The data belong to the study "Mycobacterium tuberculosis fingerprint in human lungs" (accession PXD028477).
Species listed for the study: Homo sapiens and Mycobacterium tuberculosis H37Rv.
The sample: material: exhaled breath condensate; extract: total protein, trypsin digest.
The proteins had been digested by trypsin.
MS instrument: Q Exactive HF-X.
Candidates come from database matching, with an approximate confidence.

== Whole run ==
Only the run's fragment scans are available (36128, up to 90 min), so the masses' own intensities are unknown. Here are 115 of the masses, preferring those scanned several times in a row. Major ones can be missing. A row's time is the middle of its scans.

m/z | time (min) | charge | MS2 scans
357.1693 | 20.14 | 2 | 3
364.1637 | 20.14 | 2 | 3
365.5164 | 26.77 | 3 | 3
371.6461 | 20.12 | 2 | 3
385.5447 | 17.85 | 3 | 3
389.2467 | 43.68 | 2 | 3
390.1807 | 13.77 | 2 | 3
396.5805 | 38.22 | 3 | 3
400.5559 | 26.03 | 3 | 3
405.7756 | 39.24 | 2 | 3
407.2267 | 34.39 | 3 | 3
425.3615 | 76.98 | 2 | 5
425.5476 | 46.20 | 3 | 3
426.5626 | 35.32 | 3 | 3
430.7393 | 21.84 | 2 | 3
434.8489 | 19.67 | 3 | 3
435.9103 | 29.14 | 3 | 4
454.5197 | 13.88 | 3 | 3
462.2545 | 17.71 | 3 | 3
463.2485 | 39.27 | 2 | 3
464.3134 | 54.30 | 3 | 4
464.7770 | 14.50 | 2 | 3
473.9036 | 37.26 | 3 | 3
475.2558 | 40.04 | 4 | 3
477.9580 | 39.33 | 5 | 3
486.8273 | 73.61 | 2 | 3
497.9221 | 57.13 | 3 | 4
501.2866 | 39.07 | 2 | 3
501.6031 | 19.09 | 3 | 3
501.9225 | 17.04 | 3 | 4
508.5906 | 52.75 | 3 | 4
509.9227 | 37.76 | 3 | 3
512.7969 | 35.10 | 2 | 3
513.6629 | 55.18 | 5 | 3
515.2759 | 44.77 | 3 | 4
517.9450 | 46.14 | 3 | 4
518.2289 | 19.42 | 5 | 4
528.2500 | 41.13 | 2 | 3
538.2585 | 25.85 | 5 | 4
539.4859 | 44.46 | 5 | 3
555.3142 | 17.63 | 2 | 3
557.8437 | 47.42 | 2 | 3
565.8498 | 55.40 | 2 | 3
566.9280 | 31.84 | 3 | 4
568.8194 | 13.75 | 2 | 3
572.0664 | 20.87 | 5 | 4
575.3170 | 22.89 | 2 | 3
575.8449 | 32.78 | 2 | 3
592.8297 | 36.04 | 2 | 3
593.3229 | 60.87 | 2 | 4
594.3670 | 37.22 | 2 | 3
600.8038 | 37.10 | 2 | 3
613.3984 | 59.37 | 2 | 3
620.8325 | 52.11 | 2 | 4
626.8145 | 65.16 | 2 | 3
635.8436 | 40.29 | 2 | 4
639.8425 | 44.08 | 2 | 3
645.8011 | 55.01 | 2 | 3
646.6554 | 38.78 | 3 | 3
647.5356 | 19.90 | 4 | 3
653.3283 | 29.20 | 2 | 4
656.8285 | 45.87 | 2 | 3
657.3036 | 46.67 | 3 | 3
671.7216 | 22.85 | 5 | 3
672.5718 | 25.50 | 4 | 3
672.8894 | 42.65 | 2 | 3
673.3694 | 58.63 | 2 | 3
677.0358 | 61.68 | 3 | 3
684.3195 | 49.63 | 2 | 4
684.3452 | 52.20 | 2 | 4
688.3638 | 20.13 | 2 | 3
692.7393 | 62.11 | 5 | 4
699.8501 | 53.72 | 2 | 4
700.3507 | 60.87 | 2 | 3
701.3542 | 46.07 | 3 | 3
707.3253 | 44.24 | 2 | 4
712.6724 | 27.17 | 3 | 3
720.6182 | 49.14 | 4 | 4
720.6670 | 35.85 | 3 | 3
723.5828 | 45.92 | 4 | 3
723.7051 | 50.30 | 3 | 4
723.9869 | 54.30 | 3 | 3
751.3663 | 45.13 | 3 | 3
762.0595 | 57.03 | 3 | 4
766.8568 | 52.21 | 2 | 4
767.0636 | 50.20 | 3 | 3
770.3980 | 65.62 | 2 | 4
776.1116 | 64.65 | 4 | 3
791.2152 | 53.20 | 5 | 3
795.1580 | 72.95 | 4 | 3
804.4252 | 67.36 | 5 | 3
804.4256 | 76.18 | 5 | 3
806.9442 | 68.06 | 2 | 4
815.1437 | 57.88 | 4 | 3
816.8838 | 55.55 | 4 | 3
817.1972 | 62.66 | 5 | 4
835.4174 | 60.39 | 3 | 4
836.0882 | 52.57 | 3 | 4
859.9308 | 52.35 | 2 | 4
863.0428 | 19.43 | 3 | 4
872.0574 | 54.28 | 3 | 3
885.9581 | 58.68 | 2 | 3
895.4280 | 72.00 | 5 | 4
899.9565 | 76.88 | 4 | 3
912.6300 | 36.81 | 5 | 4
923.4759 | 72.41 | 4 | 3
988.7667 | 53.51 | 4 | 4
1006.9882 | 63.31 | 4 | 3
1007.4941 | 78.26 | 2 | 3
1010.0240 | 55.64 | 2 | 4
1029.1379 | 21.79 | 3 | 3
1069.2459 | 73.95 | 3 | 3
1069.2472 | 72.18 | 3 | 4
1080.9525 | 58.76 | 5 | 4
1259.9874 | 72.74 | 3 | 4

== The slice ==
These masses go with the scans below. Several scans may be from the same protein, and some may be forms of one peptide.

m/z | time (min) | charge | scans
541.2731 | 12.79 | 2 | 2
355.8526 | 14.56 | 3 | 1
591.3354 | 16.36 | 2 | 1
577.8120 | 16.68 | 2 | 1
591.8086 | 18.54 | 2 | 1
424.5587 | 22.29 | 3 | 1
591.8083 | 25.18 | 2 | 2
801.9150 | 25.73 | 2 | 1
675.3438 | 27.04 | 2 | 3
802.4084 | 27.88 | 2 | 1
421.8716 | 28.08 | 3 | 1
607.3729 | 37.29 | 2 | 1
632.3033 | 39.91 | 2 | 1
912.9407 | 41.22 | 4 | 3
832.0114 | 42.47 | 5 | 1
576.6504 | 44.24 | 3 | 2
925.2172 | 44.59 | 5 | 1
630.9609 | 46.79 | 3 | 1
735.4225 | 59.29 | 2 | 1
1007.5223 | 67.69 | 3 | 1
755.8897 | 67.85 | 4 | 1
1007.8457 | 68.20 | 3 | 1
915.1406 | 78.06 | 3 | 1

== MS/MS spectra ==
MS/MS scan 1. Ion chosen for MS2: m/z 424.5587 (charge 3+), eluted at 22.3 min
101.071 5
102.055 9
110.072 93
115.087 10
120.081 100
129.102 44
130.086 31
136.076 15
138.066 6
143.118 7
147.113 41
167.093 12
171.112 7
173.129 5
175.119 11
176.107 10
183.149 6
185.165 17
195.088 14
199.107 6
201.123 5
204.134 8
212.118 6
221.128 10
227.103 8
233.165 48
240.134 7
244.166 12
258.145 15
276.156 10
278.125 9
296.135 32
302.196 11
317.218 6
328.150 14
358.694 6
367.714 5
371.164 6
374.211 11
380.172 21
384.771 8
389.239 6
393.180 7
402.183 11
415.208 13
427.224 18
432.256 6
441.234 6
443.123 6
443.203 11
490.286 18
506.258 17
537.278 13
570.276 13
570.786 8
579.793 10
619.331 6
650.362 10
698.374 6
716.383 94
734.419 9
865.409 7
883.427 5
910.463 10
Peptide matches:
- LFTGHPETLEK, probability 99%
Assigned peaks: {"120.08": "imm F", "716.38": "y_6+", "110.07": "imm H", "233.17": "a_2+", "129.10": "y_1-H2O+", "147.11": "y_1+", "296.14": "int. TGH", "130.09": "y_1-NH3+", "427.22": "y_7++", "490.29": "y_4+", "506.26": "y_9++", "258.15": "y_2-H2O+", "195.09": "int. GH", "328.15": "int. PET", "570.28": "int. PETLE", "167.09": "int. GH-CO", "443.20": "int. FTGH", "910.46": "y_8+", "579.79": "y_10++", "276.16": "y_2+", "278.13": "int. TGH-H2O", "102.06": "imm E", "570.79": "y_10-H2O++", "227.10": "int. PE", "441.23": "int. PETL", "199.11": "int. PE-CO", "698.37": "y_6-H2O+", "389.24": "y_3+", "619.33": "y_5+", "358.69": "y_6++", "883.43": "b_8+"}

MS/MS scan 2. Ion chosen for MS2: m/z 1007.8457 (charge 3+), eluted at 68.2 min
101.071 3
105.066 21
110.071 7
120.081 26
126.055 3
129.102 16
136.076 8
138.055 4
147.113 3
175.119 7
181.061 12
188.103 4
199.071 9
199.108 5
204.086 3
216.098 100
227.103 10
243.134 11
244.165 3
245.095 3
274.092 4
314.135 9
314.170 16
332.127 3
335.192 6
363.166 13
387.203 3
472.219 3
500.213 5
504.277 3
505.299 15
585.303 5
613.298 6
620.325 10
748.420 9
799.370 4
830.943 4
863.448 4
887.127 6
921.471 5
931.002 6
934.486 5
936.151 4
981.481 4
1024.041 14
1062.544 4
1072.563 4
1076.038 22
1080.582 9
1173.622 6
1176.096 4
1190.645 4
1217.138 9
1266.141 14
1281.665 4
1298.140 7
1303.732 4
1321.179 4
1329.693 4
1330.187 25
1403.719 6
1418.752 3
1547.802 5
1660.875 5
Peptide matches:
- SQFPESWLWTVIEDLKQADKN[Deamidated]GISTK, probability 99%
Assigned peaks: {"216.10": "b_2+", "120.08": "imm F", "1330.19": "y_23++", "129.10": "y_1-H2O+", "505.30": "y_5+", "1024.04": "y_18++", "363.17": "b_3+", "243.13": "int. IE", "227.10": "int. PE", "620.33": "y_6+", "1080.58": "y_19++", "748.42": "y_7+", "199.07": "b_2-NH3+", "314.14": "int. PES", "1217.14": "y_21++", "931.00": "y_17++", "887.13": "y_23+++", "1173.62": "y_20++", "335.19": "y_3+", "613.30": "int. PESWL", "1403.72": "y_24++", "500.21": "int. PESW", "199.11": "int. PE-CO", "934.49": "y_9+", "1660.88": "y_15+", "1547.80": "y_14+", "1062.54": "y_10+", "936.15": "y_24+++", "863.45": "y_8+", "1281.67": "y_22++", "1190.65": "y_11+", "188.10": "a_2+", "1303.73": "y_12+", "830.94": "y_15++", "1321.18": "y_23-H2O++", "147.11": "y_1+", "1418.75": "y_13+", "101.07": "imm Q", "387.20": "int. SWL"}

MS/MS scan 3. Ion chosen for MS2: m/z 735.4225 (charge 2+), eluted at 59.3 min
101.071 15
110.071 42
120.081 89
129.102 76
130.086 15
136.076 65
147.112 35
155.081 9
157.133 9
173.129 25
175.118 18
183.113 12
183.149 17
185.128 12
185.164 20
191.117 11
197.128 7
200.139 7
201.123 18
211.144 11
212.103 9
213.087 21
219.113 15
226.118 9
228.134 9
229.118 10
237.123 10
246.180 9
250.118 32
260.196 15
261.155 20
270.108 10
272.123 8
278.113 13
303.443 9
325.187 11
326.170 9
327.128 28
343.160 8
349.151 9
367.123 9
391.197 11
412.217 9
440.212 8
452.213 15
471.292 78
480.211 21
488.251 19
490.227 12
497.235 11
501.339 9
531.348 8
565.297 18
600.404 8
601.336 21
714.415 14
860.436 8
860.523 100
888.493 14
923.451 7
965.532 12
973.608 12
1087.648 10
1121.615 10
Peptide matches:
- IGPDNLPYVQILK, probability 99%
Protein: Fibroblast growth factor receptor 1 (FGFR1, P11362)
Assigned peaks: {"860.52": "y_7+", "129.10": "y_1-H2O+", "136.08": "imm Y", "147.11": "y_1+", "327.13": "int. PDN", "480.21": "b_5-NH3+", "601.34": "int. PYVQI", "488.25": "int. NLPY", "101.07": "imm Q", "130.09": "y_1-NH3+", "260.20": "y_2+", "714.42": "int. PYVQIL", "973.61": "y_8+", "325.19": "int. NLP", "391.20": "int. YVQ", "497.24": "b_5+", "1087.65": "y_9+", "270.11": "int. GPD", "501.34": "y_4+", "440.21": "int. PDNL", "343.16": "int. DNL", "600.40": "y_5+"}

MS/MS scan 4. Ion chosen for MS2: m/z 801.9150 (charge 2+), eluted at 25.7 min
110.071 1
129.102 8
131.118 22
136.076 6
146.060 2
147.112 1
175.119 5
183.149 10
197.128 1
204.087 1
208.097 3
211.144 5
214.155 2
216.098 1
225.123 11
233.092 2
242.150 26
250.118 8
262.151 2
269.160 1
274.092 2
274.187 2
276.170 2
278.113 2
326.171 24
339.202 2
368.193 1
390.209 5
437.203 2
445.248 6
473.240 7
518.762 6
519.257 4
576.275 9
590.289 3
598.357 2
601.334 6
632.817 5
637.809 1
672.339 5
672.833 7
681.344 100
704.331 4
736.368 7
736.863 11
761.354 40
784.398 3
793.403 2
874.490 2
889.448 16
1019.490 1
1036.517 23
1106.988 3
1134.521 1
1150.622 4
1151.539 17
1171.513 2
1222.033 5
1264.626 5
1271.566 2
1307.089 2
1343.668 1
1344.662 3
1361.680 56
Peptide matches:
- LQPLDFKGNAEQSR, probability 99%
Assigned peaks: {"681.34": "y_12++", "1361.68": "y_12+", "761.35": "y_7+", "242.15": "b_2+", "326.17": "int. PLD", "1036.52": "y_9+", "1151.54": "y_10+", "889.45": "y_8+", "736.86": "y_13-NH3++", "225.12": "b_2-NH3+", "183.15": "int. PL-CO", "576.28": "y_10++", "473.24": "int. PLDF", "672.83": "y_12-NH3++", "736.37": "y_13-H2O++", "518.76": "y_9++", "601.33": "int. PLDFK", "632.82": "y_11++", "211.14": "int. PL", "390.21": "y_3+", "672.34": "y_12-H2O++", "1264.63": "y_11+", "175.12": "y_1+", "704.33": "y_6+", "519.26": "y_4+", "590.29": "y_5+", "1344.66": "y_12-NH3+", "339.20": "b_3+", "214.16": "a_2+", "262.15": "y_2+", "276.17": "int. FK", "793.40": "prec-NH3++", "1343.67": "y_12-H2O+", "216.10": "int. QS", "1134.52": "y_10-NH3+", "1019.49": "y_9-NH3+"}

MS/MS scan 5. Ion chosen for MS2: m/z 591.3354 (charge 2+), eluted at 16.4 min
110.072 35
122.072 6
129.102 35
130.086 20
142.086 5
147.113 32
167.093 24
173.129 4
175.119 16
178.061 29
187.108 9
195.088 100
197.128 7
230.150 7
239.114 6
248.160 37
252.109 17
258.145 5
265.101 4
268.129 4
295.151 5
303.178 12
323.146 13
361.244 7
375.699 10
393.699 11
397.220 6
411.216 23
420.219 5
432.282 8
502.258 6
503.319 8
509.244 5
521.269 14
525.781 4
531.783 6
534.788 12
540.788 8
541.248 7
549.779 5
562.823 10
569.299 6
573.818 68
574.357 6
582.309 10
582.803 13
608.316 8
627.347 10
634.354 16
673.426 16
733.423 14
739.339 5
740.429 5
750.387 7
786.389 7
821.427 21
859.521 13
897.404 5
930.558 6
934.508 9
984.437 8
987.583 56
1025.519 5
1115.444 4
Peptide matches:
- GHGAK[Carboxymethyl]VAAALTK, probability 75%
Assigned peaks: {"195.09": "b_2+", "987.58": "y_10+", "248.16": "y_2+", "129.10": "y_1-H2O+", "110.07": "imm H", "147.11": "y_1+", "167.09": "a_2+", "411.22": "b_9++", "821.43": "b_9+", "130.09": "y_1-NH3+", "252.11": "b_3+", "673.43": "y_7+", "859.52": "y_8+", "323.15": "b_4+", "375.70": "b_8++", "562.82": "y_11++", "934.51": "b_10+", "503.32": "y_5+", "432.28": "y_4+", "608.32": "b_6+", "361.24": "y_3+", "750.39": "b_8+", "230.15": "y_2-H2O+", "930.56": "y_9+", "574.36": "y_6+", "258.15": "int. AK[Carboxymethyl]", "509.24": "b_5+", "295.15": "a_4+"}

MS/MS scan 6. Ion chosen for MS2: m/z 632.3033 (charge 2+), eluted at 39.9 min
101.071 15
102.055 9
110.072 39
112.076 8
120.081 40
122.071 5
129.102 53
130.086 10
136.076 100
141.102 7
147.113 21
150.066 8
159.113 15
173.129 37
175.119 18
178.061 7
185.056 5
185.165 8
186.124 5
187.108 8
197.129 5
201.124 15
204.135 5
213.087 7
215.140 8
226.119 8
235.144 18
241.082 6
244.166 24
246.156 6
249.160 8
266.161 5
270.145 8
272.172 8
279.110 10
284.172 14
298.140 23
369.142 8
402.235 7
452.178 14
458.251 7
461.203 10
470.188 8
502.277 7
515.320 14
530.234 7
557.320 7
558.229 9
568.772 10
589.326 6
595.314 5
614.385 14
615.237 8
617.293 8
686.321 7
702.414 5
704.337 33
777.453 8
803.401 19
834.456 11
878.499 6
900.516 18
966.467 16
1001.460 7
Peptide matches:
- SD[Dehydrated]LYVSDAFHK, probability 55%
- S[Dehydrated]DLYVSDAFHK, probability 35%
Same sequence; the site is what is uncertain.
Assigned peaks, taking the likeliest candidate: {"136.08": "imm Y", "129.10": "y_1-H2O+", "120.08": "imm F", "110.07": "imm H", "704.34": "y_6+", "298.14": "b_3+", "147.11": "y_1+", "803.40": "y_7+", "966.47": "y_8+", "159.11": "int. VS-CO", "284.17": "y_2+", "130.09": "y_1-NH3+", "461.20": "b_4+", "187.11": "int. VS", "270.15": "a_3+", "502.28": "y_4+", "686.32": "y_6-H2O+", "266.16": "y_2-H2O+", "185.06": "b_2+"}

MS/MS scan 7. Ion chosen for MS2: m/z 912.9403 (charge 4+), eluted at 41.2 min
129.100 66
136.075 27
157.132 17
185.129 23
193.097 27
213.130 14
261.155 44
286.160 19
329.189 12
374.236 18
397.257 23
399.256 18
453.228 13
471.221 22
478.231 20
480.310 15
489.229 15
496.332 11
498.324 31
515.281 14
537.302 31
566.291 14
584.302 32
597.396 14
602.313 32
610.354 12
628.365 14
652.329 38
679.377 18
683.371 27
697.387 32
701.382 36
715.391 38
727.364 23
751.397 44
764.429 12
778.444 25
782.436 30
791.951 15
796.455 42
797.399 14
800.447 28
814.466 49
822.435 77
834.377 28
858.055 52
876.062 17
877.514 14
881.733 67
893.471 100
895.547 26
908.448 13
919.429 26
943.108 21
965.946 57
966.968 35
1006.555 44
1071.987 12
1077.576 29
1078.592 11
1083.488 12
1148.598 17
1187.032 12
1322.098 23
Peptide matches: no reliable match

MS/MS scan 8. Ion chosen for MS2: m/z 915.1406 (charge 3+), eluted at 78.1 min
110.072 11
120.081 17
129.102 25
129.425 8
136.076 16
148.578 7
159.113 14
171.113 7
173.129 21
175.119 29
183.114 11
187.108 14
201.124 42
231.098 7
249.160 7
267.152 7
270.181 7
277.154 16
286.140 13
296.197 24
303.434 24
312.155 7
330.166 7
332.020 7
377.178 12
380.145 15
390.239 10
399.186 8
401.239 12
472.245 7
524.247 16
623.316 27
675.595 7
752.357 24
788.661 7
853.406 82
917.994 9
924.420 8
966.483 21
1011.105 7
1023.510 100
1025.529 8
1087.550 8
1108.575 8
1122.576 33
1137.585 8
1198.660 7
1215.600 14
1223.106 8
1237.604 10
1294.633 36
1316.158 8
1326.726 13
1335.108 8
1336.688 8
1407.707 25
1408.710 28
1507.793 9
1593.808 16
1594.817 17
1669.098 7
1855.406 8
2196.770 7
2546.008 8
Peptide matches:
- LSISETYDLKSVLGDVGITEVFSDR, probability 99%
Assigned peaks: {"1023.51": "y_9+", "853.41": "y_7+", "201.12": "b_2+", "1294.63": "y_12+", "1122.58": "y_10+", "175.12": "y_1+", "1408.71": "y_13+ isotope", "623.32": "y_5+", "1407.71": "y_13+", "296.20": "b_3-H2O+", "752.36": "y_6+", "173.13": "a_2+", "966.48": "y_8+", "1594.82": "y_15+ isotope", "120.08": "imm F", "524.25": "y_4+", "1593.81": "y_15+", "136.08": "imm Y", "380.15": "int. TYD", "1215.60": "y_22++", "187.11": "int. SV", "159.11": "int. SV-CO", "286.14": "int. LGD", "377.18": "y_3+", "401.24": "b_4+", "183.11": "b_2-H2O+", "1237.60": "y_11+", "917.99": "y_17++", "1336.69": "b_12+", "270.18": "int. VLG", "231.10": "int. ET", "330.17": "int. ISE", "171.11": "int. LG", "312.16": "y_5++"}

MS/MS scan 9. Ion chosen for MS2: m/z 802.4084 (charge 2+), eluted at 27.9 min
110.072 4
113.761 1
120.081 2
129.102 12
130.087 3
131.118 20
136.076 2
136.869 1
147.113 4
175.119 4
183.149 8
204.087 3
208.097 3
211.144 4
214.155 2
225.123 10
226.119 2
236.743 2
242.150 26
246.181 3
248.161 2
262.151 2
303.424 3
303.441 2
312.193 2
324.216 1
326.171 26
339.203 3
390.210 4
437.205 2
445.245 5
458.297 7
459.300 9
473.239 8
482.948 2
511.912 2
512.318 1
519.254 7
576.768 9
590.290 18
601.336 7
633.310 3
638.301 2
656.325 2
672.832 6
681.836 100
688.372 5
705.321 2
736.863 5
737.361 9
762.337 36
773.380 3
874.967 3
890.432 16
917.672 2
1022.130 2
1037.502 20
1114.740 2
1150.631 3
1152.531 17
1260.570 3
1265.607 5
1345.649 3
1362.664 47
Relative to scan 4, the neutral mass is about 0.99 Da heavier. The peaks in common include that scan's b_2+, b_3+, y_1+, y_2+, y_3+, y_4+ and y_5+. Moved by the same mass: that scan's y_6+ to 705.32, y_7+ to 762.34, y_8+ to 890.43, y_9+ to 1037.50, y_10+ to 1152.53.
Peptide matches:
- LQPLDFKGN[Deamidated]AEQSR, probability 99%
Assigned peaks: {"681.84": "y_12++", "1362.66": "y_12+", "762.34": "y_7+", "242.15": "b_2+", "326.17": "int. PLD", "1037.50": "y_9+", "590.29": "y_5+", "1152.53": "y_10+", "890.43": "y_8+", "225.12": "b_2-NH3+", "576.77": "y_10++", "473.24": "int. PLDF", "183.15": "int. PL-CO", "519.25": "y_4+", "601.34": "int. PLDFK", "672.83": "y_12-H2O++", "1265.61": "y_11+", "736.86": "y_13-H2O++", "390.21": "y_3+", "211.14": "int. PL", "175.12": "y_1+", "633.31": "y_11++", "339.20": "b_3+", "1345.65": "y_12-NH3+", "437.21": "y_8-NH3++", "214.16": "a_2+", "226.12": "int. QP", "120.08": "imm F", "705.32": "y_6+", "262.15": "y_2+"}

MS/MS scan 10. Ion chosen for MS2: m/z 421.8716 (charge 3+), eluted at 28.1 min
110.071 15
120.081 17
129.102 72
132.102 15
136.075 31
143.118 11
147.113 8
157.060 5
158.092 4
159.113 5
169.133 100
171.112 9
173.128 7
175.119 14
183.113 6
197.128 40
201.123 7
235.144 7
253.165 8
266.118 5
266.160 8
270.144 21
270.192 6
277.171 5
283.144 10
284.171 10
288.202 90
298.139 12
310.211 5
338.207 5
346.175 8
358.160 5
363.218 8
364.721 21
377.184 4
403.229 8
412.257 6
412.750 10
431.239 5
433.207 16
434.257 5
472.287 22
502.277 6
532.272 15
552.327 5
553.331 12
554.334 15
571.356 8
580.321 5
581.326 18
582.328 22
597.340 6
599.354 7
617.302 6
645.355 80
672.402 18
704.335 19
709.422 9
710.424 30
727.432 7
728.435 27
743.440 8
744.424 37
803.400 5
Peptide matches:
- SD[Dehydrated]LYVSDAFHK, probability 45%
- S[Dehydrated]DLYVSDAFHK, probability 30%
Same sequence; the site is what is uncertain.
Assigned peaks, taking the likeliest candidate: {"129.10": "y_1-H2O+", "136.08": "imm Y", "270.14": "a_3+", "704.34": "y_6+", "120.08": "imm F", "110.07": "imm H", "298.14": "b_3+", "284.17": "y_2+", "266.16": "y_2-H2O+", "147.11": "y_1+", "617.30": "y_5+", "502.28": "y_4+", "431.24": "y_3+", "803.40": "y_7+", "157.06": "a_2+"}

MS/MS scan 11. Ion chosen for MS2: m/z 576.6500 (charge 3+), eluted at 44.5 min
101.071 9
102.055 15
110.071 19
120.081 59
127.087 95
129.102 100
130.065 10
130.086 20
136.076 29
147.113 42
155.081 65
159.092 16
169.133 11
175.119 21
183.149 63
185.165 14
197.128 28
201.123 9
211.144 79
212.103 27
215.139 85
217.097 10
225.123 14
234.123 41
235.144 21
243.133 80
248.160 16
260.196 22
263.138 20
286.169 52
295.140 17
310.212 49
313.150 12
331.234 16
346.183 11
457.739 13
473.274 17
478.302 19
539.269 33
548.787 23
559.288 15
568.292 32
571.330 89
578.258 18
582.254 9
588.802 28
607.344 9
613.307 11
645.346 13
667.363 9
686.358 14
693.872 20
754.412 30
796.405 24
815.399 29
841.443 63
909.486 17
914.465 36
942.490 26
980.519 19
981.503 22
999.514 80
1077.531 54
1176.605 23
Peptide matches:
- ELVPLVYVEDPKGNR, probability 99%
Assigned peaks: {"571.33": "y_5+", "215.14": "a_2+", "243.13": "b_2+", "1077.53": "y_9+", "286.17": "y_5++", "310.21": "int. LVP", "914.47": "y_8+", "539.27": "y_9++", "815.40": "y_7+", "136.08": "imm Y", "588.80": "y_10++", "1176.61": "y_10+", "175.12": "y_1+", "693.87": "y_12++", "473.27": "int. PLVY", "102.06": "a_1+", "225.12": "b_2-H2O+", "686.36": "y_6+", "457.74": "y_8++", "645.35": "y_11++", "346.18": "y_3+"}

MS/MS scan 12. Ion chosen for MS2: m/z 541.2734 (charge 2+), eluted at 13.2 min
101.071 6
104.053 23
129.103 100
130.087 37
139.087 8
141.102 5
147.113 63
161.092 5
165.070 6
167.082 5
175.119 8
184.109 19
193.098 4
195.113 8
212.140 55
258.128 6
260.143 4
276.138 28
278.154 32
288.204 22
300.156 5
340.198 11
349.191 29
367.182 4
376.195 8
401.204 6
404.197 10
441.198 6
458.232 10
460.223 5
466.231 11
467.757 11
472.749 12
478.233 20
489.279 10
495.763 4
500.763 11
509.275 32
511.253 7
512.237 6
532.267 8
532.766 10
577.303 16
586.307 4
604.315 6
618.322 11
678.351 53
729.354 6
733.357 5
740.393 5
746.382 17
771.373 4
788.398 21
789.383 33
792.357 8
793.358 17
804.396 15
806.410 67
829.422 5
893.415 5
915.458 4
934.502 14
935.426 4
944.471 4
Peptide matches:
- M[Oxidation]KQTVEAMK, probability 99%
Assigned peaks: {"129.10": "y_1-H2O+", "806.41": "y_7+", "147.11": "y_1+", "212.14": "b_2-CH4SO+", "678.35": "y_6+", "130.09": "y_1-NH3+", "789.38": "y_7-NH3+", "278.15": "y_2+", "509.28": "prec-CH4SO++", "349.19": "y_3+", "276.14": "b_2+", "104.05": "imm M", "788.40": "y_7-H2O+", "478.23": "y_4+", "577.30": "y_5+", "804.40": "b_7+", "934.50": "y_8+", "467.76": "y_8++", "340.20": "b_3-CH4SO+", "404.20": "b_3+", "532.77": "prec-NH3++", "532.27": "prec-H2O++", "401.20": "int. TVEA", "101.07": "imm Q", "604.32": "b_5+", "258.13": "b_2-H2O+", "300.16": "int. VEA", "460.22": "y_4-H2O+", "740.39": "b_7-CH4SO+", "733.36": "b_6+", "586.31": "b_5-H2O+", "935.43": "b_8+", "367.18": "b_6++", "260.14": "y_2-H2O+"}

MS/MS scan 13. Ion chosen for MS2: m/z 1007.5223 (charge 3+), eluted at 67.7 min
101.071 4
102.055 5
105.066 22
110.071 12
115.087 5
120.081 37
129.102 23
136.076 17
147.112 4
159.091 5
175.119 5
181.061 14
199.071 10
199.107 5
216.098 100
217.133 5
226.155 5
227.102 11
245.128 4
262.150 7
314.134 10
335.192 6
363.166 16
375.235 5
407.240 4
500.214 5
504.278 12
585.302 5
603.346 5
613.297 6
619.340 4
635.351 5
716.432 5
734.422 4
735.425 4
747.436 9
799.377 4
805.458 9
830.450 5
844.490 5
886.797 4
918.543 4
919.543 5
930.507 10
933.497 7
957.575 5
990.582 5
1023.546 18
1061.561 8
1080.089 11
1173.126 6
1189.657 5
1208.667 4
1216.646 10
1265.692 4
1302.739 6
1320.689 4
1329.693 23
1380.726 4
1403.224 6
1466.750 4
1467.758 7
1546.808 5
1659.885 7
Compared with scan 2, this peptide measures about 0.97 Da lighter. Recurring here: that scan's b_2+, b_3+, y_1+ and y_3+. Shifted by that mass: scan 2's y_6+ to 619.34, y_7+ to 747.44, y_9+ to 933.50, y_10+ to 1061.56, y_11+ to 1189.66.
Peptide matches:
- SQFPESWLWTVIEDLKQADKNGISTK, probability 99%
Assigned peaks: {"216.10": "b_2+", "120.08": "imm F", "1329.69": "y_23++", "129.10": "y_1-H2O+", "1023.55": "y_18++", "363.17": "b_3+", "227.10": "int. PE", "1080.09": "y_19++", "314.13": "int. PES", "199.07": "b_2-NH3+", "930.51": "y_17++", "1216.65": "y_21++", "747.44": "y_7+", "1061.56": "y_10+", "933.50": "y_9+", "1659.89": "y_15+", "335.19": "y_3+", "1403.22": "y_24++", "1173.13": "y_20++", "1302.74": "y_12+", "613.30": "int. PESWL", "1189.66": "y_11+", "199.11": "int. PE-CO", "1546.81": "y_14+", "159.09": "imm W", "217.13": "int. FP-CO", "830.45": "y_15++", "500.21": "int. PESW", "102.06": "imm E", "1320.69": "y_23-H2O++", "245.13": "int. FP", "101.07": "imm Q", "619.34": "y_6+", "886.80": "y_23+++", "799.38": "int. PESWLW", "147.11": "y_1+"}
Likely interfering peptide: VVHAVEVALATFNAESNGSYLQLVEISR, 3+, precursor 1006.20. Ions: y_1+ 175.12, y_2+ 262.15, y_3+ 375.24, b_4+ 407.24, y_4+ 504.28, y_5+ 603.35, b_6+ 635.35, y_6+ 716.43, b_7+ 734.42, b_8+ 805.46, y_7+ 844.49, b_9+ 918.54, y_8+ 957.58

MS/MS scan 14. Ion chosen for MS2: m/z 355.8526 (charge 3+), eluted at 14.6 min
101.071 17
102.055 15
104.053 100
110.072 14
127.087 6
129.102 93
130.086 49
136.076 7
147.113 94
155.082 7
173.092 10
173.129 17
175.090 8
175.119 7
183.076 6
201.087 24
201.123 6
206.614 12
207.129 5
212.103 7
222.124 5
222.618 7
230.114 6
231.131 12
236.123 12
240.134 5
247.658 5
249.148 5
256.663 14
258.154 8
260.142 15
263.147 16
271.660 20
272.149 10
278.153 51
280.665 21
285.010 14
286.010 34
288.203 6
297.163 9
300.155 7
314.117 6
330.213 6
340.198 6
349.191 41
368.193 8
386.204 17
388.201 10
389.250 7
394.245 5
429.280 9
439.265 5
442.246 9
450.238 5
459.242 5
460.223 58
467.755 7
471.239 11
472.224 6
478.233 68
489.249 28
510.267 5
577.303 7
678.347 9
Compared with scan 12, this peptide measures about 16.00 Da lighter. The peaks in common include that scan's y_1+, y_2+, y_3+, y_4+, y_5+, y_6+ and y_8++. Moved by the same mass: that scan's b_2+ to 260.14, b_3+ to 388.20.
Peptide matches:
- MKQTVEAMK, probability 99%
Assigned peaks: {"104.05": "imm M", "147.11": "y_1+", "129.10": "y_1-H2O+", "478.23": "y_4+", "460.22": "b_8++", "278.15": "y_2+", "130.09": "y_1-NH3+", "349.19": "y_3+", "489.25": "b_4+", "201.09": "int. EA", "101.07": "imm Q", "173.13": "int. TV-CO", "102.06": "imm E", "260.14": "b_2+", "236.12": "b_4-H2O++", "471.24": "b_4-H2O+", "388.20": "b_3+", "173.09": "int. EA-CO", "678.35": "y_6+", "467.76": "y_8++", "577.30": "y_5+", "300.16": "int. VEA", "212.10": "int. QT-H2O", "230.11": "int. QT", "183.08": "int. EA-H2O", "472.22": "b_4-NH3+", "201.12": "int. TV", "459.24": "y_8-NH3++"}

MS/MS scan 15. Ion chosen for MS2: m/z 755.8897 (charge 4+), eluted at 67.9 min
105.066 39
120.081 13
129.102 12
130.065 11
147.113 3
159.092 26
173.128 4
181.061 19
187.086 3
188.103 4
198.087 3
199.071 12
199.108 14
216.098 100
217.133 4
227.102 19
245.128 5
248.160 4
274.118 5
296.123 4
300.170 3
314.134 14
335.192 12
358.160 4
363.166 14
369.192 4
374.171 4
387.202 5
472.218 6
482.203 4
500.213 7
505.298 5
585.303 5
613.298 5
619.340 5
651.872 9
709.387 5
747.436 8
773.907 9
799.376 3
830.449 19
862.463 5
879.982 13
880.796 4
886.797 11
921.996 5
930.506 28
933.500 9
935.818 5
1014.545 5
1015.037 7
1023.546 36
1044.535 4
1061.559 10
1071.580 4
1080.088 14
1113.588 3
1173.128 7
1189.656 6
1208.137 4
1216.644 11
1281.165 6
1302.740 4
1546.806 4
Same neutral mass as scan 13, in a different charge state and at about the same time. Shared peaks include that scan's y_14+, y_15++, y_17++, y_18++, y_19++, y_20++, y_21++ and y_23+++.
Peptide matches:
- SQFPESWLWTVIEDLKQADKNGISTK, probability 99%
Assigned peaks: {"216.10": "b_2+", "1023.55": "y_18++", "930.51": "y_17++", "159.09": "y_3-H2O++", "227.10": "int. PE", "830.45": "y_15++", "314.13": "int. PES", "363.17": "b_3+", "199.11": "int. PE-CO", "1080.09": "y_19++", "879.98": "y_16++", "120.08": "imm F", "335.19": "y_3+", "129.10": "y_1-H2O+", "199.07": "b_2-NH3+", "1216.64": "y_21++", "886.80": "y_23+++", "1061.56": "y_10+", "773.91": "y_14++", "651.87": "y_12++", "933.50": "y_9+", "747.44": "y_7+", "1173.13": "y_20++", "500.21": "int. PESW", "1015.04": "y_18-NH3++", "1189.66": "y_11+", "1281.17": "y_22++", "613.30": "int. PESWL", "935.82": "y_24+++", "709.39": "y_13++", "274.12": "int. SW", "862.46": "y_8+", "387.20": "int. SWL", "922.00": "y_17-NH3++", "619.34": "y_6+", "245.13": "int. FP", "505.30": "y_5+", "1014.55": "y_18-H2O++", "248.16": "y_2+", "369.19": "int. SWL-H2O", "374.17": "int. FPE", "217.13": "int. FP-CO", "296.12": "int. PES-H2O", "188.10": "a_2+", "1208.14": "y_21-NH3++", "358.16": "int. IED", "1071.58": "y_19-NH3++", "1546.81": "y_14+", "1302.74": "y_12+", "799.38": "int. PESWLW", "147.11": "y_1+", "198.09": "b_2-H2O+", "300.17": "int. WL"}

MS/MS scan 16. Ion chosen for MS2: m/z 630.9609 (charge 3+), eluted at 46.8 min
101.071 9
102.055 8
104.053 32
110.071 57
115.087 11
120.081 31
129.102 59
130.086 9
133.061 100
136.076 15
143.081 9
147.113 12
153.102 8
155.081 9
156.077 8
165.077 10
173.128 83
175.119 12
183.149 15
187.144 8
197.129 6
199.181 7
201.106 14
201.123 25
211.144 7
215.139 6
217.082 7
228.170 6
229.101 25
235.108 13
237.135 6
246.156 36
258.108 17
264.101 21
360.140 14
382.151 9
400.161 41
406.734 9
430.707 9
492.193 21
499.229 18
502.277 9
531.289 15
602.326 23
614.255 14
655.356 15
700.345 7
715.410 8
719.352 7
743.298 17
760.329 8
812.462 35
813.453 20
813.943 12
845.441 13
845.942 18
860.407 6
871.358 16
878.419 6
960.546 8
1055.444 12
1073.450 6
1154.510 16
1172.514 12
Peptide matches:
- DFHVDEQTTVKVPMMN, probability 99%
Assigned peaks: {"133.06": "y_1+", "110.07": "imm H", "400.16": "b_3+", "104.05": "imm M", "120.08": "imm F", "492.19": "y_4+", "264.10": "y_2+", "499.23": "b_4+", "743.30": "b_6+", "1154.51": "b_10-H2O+", "871.36": "b_7+", "614.26": "b_5+", "360.14": "int. PMM", "235.11": "a_2+", "1055.44": "b_9-H2O+", "1172.51": "b_10+", "382.15": "b_3-H2O+", "101.07": "imm Q", "102.06": "imm E", "719.35": "y_6+", "700.35": "b_12++", "1073.45": "b_9+"}

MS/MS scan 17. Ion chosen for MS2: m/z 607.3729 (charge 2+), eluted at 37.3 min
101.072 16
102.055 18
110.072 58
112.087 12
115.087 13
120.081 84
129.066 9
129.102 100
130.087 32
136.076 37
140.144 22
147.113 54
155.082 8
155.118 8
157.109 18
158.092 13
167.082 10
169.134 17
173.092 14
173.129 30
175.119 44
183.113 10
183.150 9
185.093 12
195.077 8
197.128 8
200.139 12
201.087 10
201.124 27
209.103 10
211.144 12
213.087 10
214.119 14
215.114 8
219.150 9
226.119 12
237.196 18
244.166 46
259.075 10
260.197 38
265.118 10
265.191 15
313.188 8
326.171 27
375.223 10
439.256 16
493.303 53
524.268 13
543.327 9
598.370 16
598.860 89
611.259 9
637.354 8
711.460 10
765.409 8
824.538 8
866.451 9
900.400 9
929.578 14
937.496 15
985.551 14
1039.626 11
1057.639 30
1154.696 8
Peptide matches:
- RQLLSLLSAGR, probability 99%
Assigned peaks: {"598.86": "prec-NH3++", "175.12": "y_1+", "1057.64": "y_10+", "157.11": "y_1-H2O+", "101.07": "imm Q", "598.37": "b_5+", "929.58": "y_9+", "158.09": "y_1-NH3+", "112.09": "imm R-NH3", "1039.63": "b_10+", "711.46": "b_6+", "215.11": "y_2-NH3+", "824.54": "b_7+"}

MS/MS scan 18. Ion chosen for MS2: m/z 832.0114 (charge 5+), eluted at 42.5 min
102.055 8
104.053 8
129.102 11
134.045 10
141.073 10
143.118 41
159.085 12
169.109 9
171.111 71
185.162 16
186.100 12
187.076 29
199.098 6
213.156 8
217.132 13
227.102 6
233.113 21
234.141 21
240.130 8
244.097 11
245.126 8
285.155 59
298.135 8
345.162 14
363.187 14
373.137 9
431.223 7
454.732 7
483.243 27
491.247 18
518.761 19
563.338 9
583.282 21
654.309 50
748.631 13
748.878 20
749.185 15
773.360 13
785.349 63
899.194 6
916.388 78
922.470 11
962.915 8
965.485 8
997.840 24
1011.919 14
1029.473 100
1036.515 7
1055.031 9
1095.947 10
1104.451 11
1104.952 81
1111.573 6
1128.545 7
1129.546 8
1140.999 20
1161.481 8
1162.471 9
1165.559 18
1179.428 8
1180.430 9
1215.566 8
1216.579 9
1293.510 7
Peptide matches:
- ARVHVSEEGAEPEAMLEVLGPKPALPAGTEDTAKEDAANR, probability 60%
Assigned peaks: {"483.24": "b_9++", "997.84": "y_29+++", "583.28": "b_11++", "518.76": "b_10++", "1165.56": "b_11+", "773.36": "y_15++", "922.47": "y_27+++", "563.34": "b_5+", "1055.03": "y_21++", "965.49": "b_9+", "104.05": "imm M", "102.06": "imm E", "1036.52": "b_10+", "454.73": "b_8++", "1111.57": "y_22++"}

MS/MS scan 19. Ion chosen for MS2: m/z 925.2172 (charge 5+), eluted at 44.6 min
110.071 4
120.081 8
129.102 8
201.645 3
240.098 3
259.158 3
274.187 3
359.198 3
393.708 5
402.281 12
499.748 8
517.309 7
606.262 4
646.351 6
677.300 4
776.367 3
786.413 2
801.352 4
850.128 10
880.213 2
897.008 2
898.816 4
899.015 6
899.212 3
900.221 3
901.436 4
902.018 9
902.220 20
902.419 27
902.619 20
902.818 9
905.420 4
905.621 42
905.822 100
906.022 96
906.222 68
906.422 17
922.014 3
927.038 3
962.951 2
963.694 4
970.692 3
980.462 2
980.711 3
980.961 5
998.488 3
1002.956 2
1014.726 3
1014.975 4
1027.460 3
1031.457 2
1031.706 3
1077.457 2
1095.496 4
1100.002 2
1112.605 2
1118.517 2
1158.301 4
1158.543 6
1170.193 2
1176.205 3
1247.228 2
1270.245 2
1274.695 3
Peptide matches: unidentified

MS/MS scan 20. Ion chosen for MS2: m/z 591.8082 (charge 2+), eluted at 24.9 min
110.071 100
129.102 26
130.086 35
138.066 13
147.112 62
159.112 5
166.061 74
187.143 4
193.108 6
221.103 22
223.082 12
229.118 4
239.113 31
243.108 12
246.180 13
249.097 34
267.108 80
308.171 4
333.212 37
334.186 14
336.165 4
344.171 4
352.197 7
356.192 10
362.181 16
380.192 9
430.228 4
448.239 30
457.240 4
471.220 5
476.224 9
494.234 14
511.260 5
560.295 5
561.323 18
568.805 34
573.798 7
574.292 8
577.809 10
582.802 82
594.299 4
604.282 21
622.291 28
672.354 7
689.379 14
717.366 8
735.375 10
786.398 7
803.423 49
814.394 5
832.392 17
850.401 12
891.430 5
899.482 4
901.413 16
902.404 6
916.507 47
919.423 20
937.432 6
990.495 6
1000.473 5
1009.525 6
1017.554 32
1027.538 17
Peptide matches:
- [Formyl]-HTLNQIDSVK, probability 90%
Assigned peaks: {"110.07": "imm H", "582.80": "prec-H2O++", "267.11": "b_2+", "166.06": "b_1+", "147.11": "y_1+", "803.42": "y_7+", "916.51": "y_8+", "333.21": "y_3+", "130.09": "y_1-NH3+", "249.10": "b_2-H2O+", "1017.55": "y_9+", "239.11": "a_2+", "448.24": "y_4+", "622.29": "b_5+", "129.10": "y_1-H2O+", "604.28": "b_5-H2O+", "919.42": "b_8-H2O+", "561.32": "y_5+", "832.39": "b_7-H2O+", "362.18": "b_3-H2O+", "689.38": "y_6+", "494.23": "b_4+", "246.18": "y_2+", "138.07": "a_1+", "243.11": "int. NQ", "850.40": "b_7+", "735.38": "b_6+", "356.19": "int. LNQ", "476.22": "b_4-H2O+", "380.19": "b_3+", "717.37": "b_6-H2O+", "352.20": "a_3+", "672.35": "y_6-NH3+", "786.40": "y_7-NH3+", "937.43": "b_8+", "471.22": "int. NQID", "594.30": "a_5+", "229.12": "int. ID", "457.24": "int. TLNQ", "430.23": "y_4-H2O+", "899.48": "y_8-NH3+"}

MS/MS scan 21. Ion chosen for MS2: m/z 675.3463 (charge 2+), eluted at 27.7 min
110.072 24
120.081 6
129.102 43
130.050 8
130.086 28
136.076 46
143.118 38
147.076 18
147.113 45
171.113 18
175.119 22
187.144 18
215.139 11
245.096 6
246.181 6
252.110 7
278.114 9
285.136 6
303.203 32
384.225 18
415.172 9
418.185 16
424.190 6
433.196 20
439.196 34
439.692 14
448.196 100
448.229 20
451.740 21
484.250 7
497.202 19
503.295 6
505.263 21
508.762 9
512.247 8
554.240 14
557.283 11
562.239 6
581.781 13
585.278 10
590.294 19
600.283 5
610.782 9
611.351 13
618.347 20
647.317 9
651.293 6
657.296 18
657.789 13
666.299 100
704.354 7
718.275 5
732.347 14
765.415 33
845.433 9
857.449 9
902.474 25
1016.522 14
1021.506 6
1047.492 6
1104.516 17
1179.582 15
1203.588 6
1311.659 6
Peptide matches:
- AVYNHFISDGVK, probability 99%
Assigned peaks: {"136.08": "imm Y", "147.11": "y_1+", "129.10": "y_1-H2O+", "143.12": "a_2+", "765.42": "y_7+", "303.20": "y_3+", "130.09": "y_1-NH3+", "902.47": "y_8+", "110.07": "imm H", "451.74": "y_8++", "505.26": "y_5+", "618.35": "y_6+", "590.29": "y_10++", "171.11": "b_2+", "1104.52": "b_10+", "1179.58": "y_10+", "1016.52": "y_9+", "732.35": "b_6+", "581.78": "y_10-NH3++", "557.28": "a_5+", "585.28": "b_5+", "415.17": "int. YNH", "508.76": "y_9++", "845.43": "b_7+", "278.11": "int. YN", "252.11": "int. NH", "704.35": "a_6+", "1047.49": "b_9+", "120.08": "imm F", "562.24": "int. YNHF", "1203.59": "b_11+", "246.18": "y_2+", "285.14": "int. HF"}

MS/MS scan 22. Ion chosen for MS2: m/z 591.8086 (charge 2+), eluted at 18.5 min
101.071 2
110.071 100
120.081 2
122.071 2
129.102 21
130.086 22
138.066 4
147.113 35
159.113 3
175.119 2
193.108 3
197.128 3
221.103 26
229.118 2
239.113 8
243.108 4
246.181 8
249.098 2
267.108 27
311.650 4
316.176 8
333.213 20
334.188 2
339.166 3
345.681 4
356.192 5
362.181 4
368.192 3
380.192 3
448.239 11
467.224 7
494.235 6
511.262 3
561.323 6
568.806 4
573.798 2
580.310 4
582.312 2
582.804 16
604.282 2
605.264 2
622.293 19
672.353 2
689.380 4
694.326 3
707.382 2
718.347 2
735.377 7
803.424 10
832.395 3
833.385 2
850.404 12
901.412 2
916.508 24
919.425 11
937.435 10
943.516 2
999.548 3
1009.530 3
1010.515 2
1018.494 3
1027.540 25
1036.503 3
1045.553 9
Same precursor as scan 20, but 6 min earlier. A modification may sit on another residue here, which would move the fragments between the two sites. The peaks in common include scan 20's y_1+, y_2+, y_3+, y_4+, y_5+, y_6+, y_7+ and y_8+.
Peptide matches:
- HT[Formyl]LNQIDSVK, probability 90%
Assigned peaks: {"110.07": "imm H", "147.11": "y_1+", "267.11": "b_2+", "1027.54": "y_9-H2O+", "916.51": "y_8+", "130.09": "y_1-NH3+", "129.10": "y_1-H2O+", "333.21": "y_3+", "622.29": "b_5+", "582.80": "prec-H2O++", "850.40": "b_7+", "448.24": "y_4+", "919.43": "b_8-H2O+", "803.42": "y_7+", "937.44": "b_8+", "1045.55": "y_9+", "246.18": "y_2+", "239.11": "a_2+", "735.38": "b_6+", "494.24": "b_4+", "561.32": "y_5+", "356.19": "int. LNQ", "311.65": "b_5++", "689.38": "y_6+", "243.11": "int. NQ", "362.18": "b_3-H2O+", "1018.49": "b_9-H2O+", "380.19": "b_3+", "832.40": "b_7-H2O+", "368.19": "b_6++", "1036.50": "b_9+", "833.39": "b_7-NH3+", "229.12": "int. ID", "249.10": "b_2-H2O+", "707.38": "a_6+", "101.07": "imm Q", "604.28": "b_5-H2O+", "718.35": "b_6-NH3+", "605.26": "b_5-NH3+", "672.35": "y_6-NH3+"}

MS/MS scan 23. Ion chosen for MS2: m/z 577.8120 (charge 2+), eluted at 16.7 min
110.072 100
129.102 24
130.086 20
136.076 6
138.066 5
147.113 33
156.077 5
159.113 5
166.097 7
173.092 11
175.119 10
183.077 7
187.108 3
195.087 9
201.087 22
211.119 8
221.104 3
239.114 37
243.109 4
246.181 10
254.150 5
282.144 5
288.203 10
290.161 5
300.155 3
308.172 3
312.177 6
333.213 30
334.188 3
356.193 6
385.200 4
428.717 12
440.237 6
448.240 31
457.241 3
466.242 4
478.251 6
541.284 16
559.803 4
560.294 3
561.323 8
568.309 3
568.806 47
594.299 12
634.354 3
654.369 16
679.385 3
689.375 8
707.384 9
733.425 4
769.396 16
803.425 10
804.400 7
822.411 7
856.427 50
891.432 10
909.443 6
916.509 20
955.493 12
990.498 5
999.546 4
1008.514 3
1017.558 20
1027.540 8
Compared with scan 20, this peptide measures about 27.99 Da lighter. Recurring here: scan 20's y_1+, y_2+, y_3+, y_4+, y_5+, y_7+, y_8+ and y_9+. Shifted by that mass: scan 20's b_2+ to 239.11, b_4+ to 466.24, b_5+ to 594.30, b_6+ to 707.38, b_7+ to 822.41.
Peptide matches:
- HTLNQIDSVK, probability 99%
Assigned peaks: {"110.07": "imm H", "568.81": "prec-H2O++", "239.11": "b_2+", "147.11": "y_1+", "448.24": "y_4+", "333.21": "y_3+", "129.10": "y_1-H2O+", "1017.56": "y_9+", "916.51": "y_8+", "130.09": "y_1-NH3+", "594.30": "b_5+", "891.43": "b_8-H2O+", "803.43": "y_7+", "246.18": "y_2+", "707.38": "b_6+", "561.32": "y_5+", "211.12": "a_2+", "822.41": "b_7+", "804.40": "b_7-H2O+", "356.19": "int. LNQ", "909.44": "b_8+", "990.50": "b_9-H2O+", "159.11": "int. SV-CO", "999.55": "y_9-H2O+", "243.11": "int. NQ", "466.24": "b_4+", "679.39": "a_6+", "187.11": "int. SV", "1008.51": "b_9+", "221.10": "b_2-H2O+", "334.19": "b_3-H2O+", "457.24": "int. TLNQ"}
Likely interfering peptide: EAVSDLTQHR, 2+, precursor 578.29. Ions: y_1+ 175.12, b_2+ 201.09, b_3+ 300.16, y_2+ 312.18, y_3+ 440.24, y_4+ 541.28, y_5+ 654.37, y_6+ 769.40, y_7+ 856.43, y_8+ 955.49

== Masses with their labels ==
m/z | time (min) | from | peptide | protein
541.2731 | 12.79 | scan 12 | M[Oxidation]KQTVEAMK | -
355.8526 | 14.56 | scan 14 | MKQTVEAMK | -
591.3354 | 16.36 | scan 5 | GHGAK[Carboxymethyl]VAAALTK (uncertain) | -
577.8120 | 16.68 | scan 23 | HTLNQIDSVK | -
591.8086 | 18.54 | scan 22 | HT[Formyl]LNQIDSVK | -
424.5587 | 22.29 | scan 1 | LFTGHPETLEK | -
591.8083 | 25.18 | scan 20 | [Formyl]-HTLNQIDSVK | -
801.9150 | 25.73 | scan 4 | LQPLDFKGNAEQSR | -
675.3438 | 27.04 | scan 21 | AVYNHFISDGVK | -
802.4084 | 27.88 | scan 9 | LQPLDFKGN[Deamidated]AEQSR | -
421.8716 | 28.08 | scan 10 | SD[Dehydrated]LYVSDAFHK (only a guess) | -
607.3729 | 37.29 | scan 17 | RQLLSLLSAGR | -
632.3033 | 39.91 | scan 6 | SD[Dehydrated]LYVSDAFHK (site uncertain) | -
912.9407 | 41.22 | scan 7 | not assigned | -
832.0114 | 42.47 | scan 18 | ARVHVSEEGAEPEAMLEVLGPKPALPAGTEDTAKEDAANR (uncertain) | -
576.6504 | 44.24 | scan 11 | ELVPLVYVEDPKGNR | -
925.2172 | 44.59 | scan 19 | not assigned | -
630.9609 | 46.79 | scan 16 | DFHVDEQTTVKVPMMN | -
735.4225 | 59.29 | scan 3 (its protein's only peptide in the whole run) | IGPDNLPYVQILK | FGFR1 (rests on one peptide)
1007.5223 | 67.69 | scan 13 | SQFPESWLWTVIEDLKQADKNGISTK | -
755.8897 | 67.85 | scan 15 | SQFPESWLWTVIEDLKQADKNGISTK | -
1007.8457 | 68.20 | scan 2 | SQFPESWLWTVIEDLKQADKN[Deamidated]GISTK | -
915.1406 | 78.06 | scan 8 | LSISETYDLKSVLGDVGITEVFSDR | -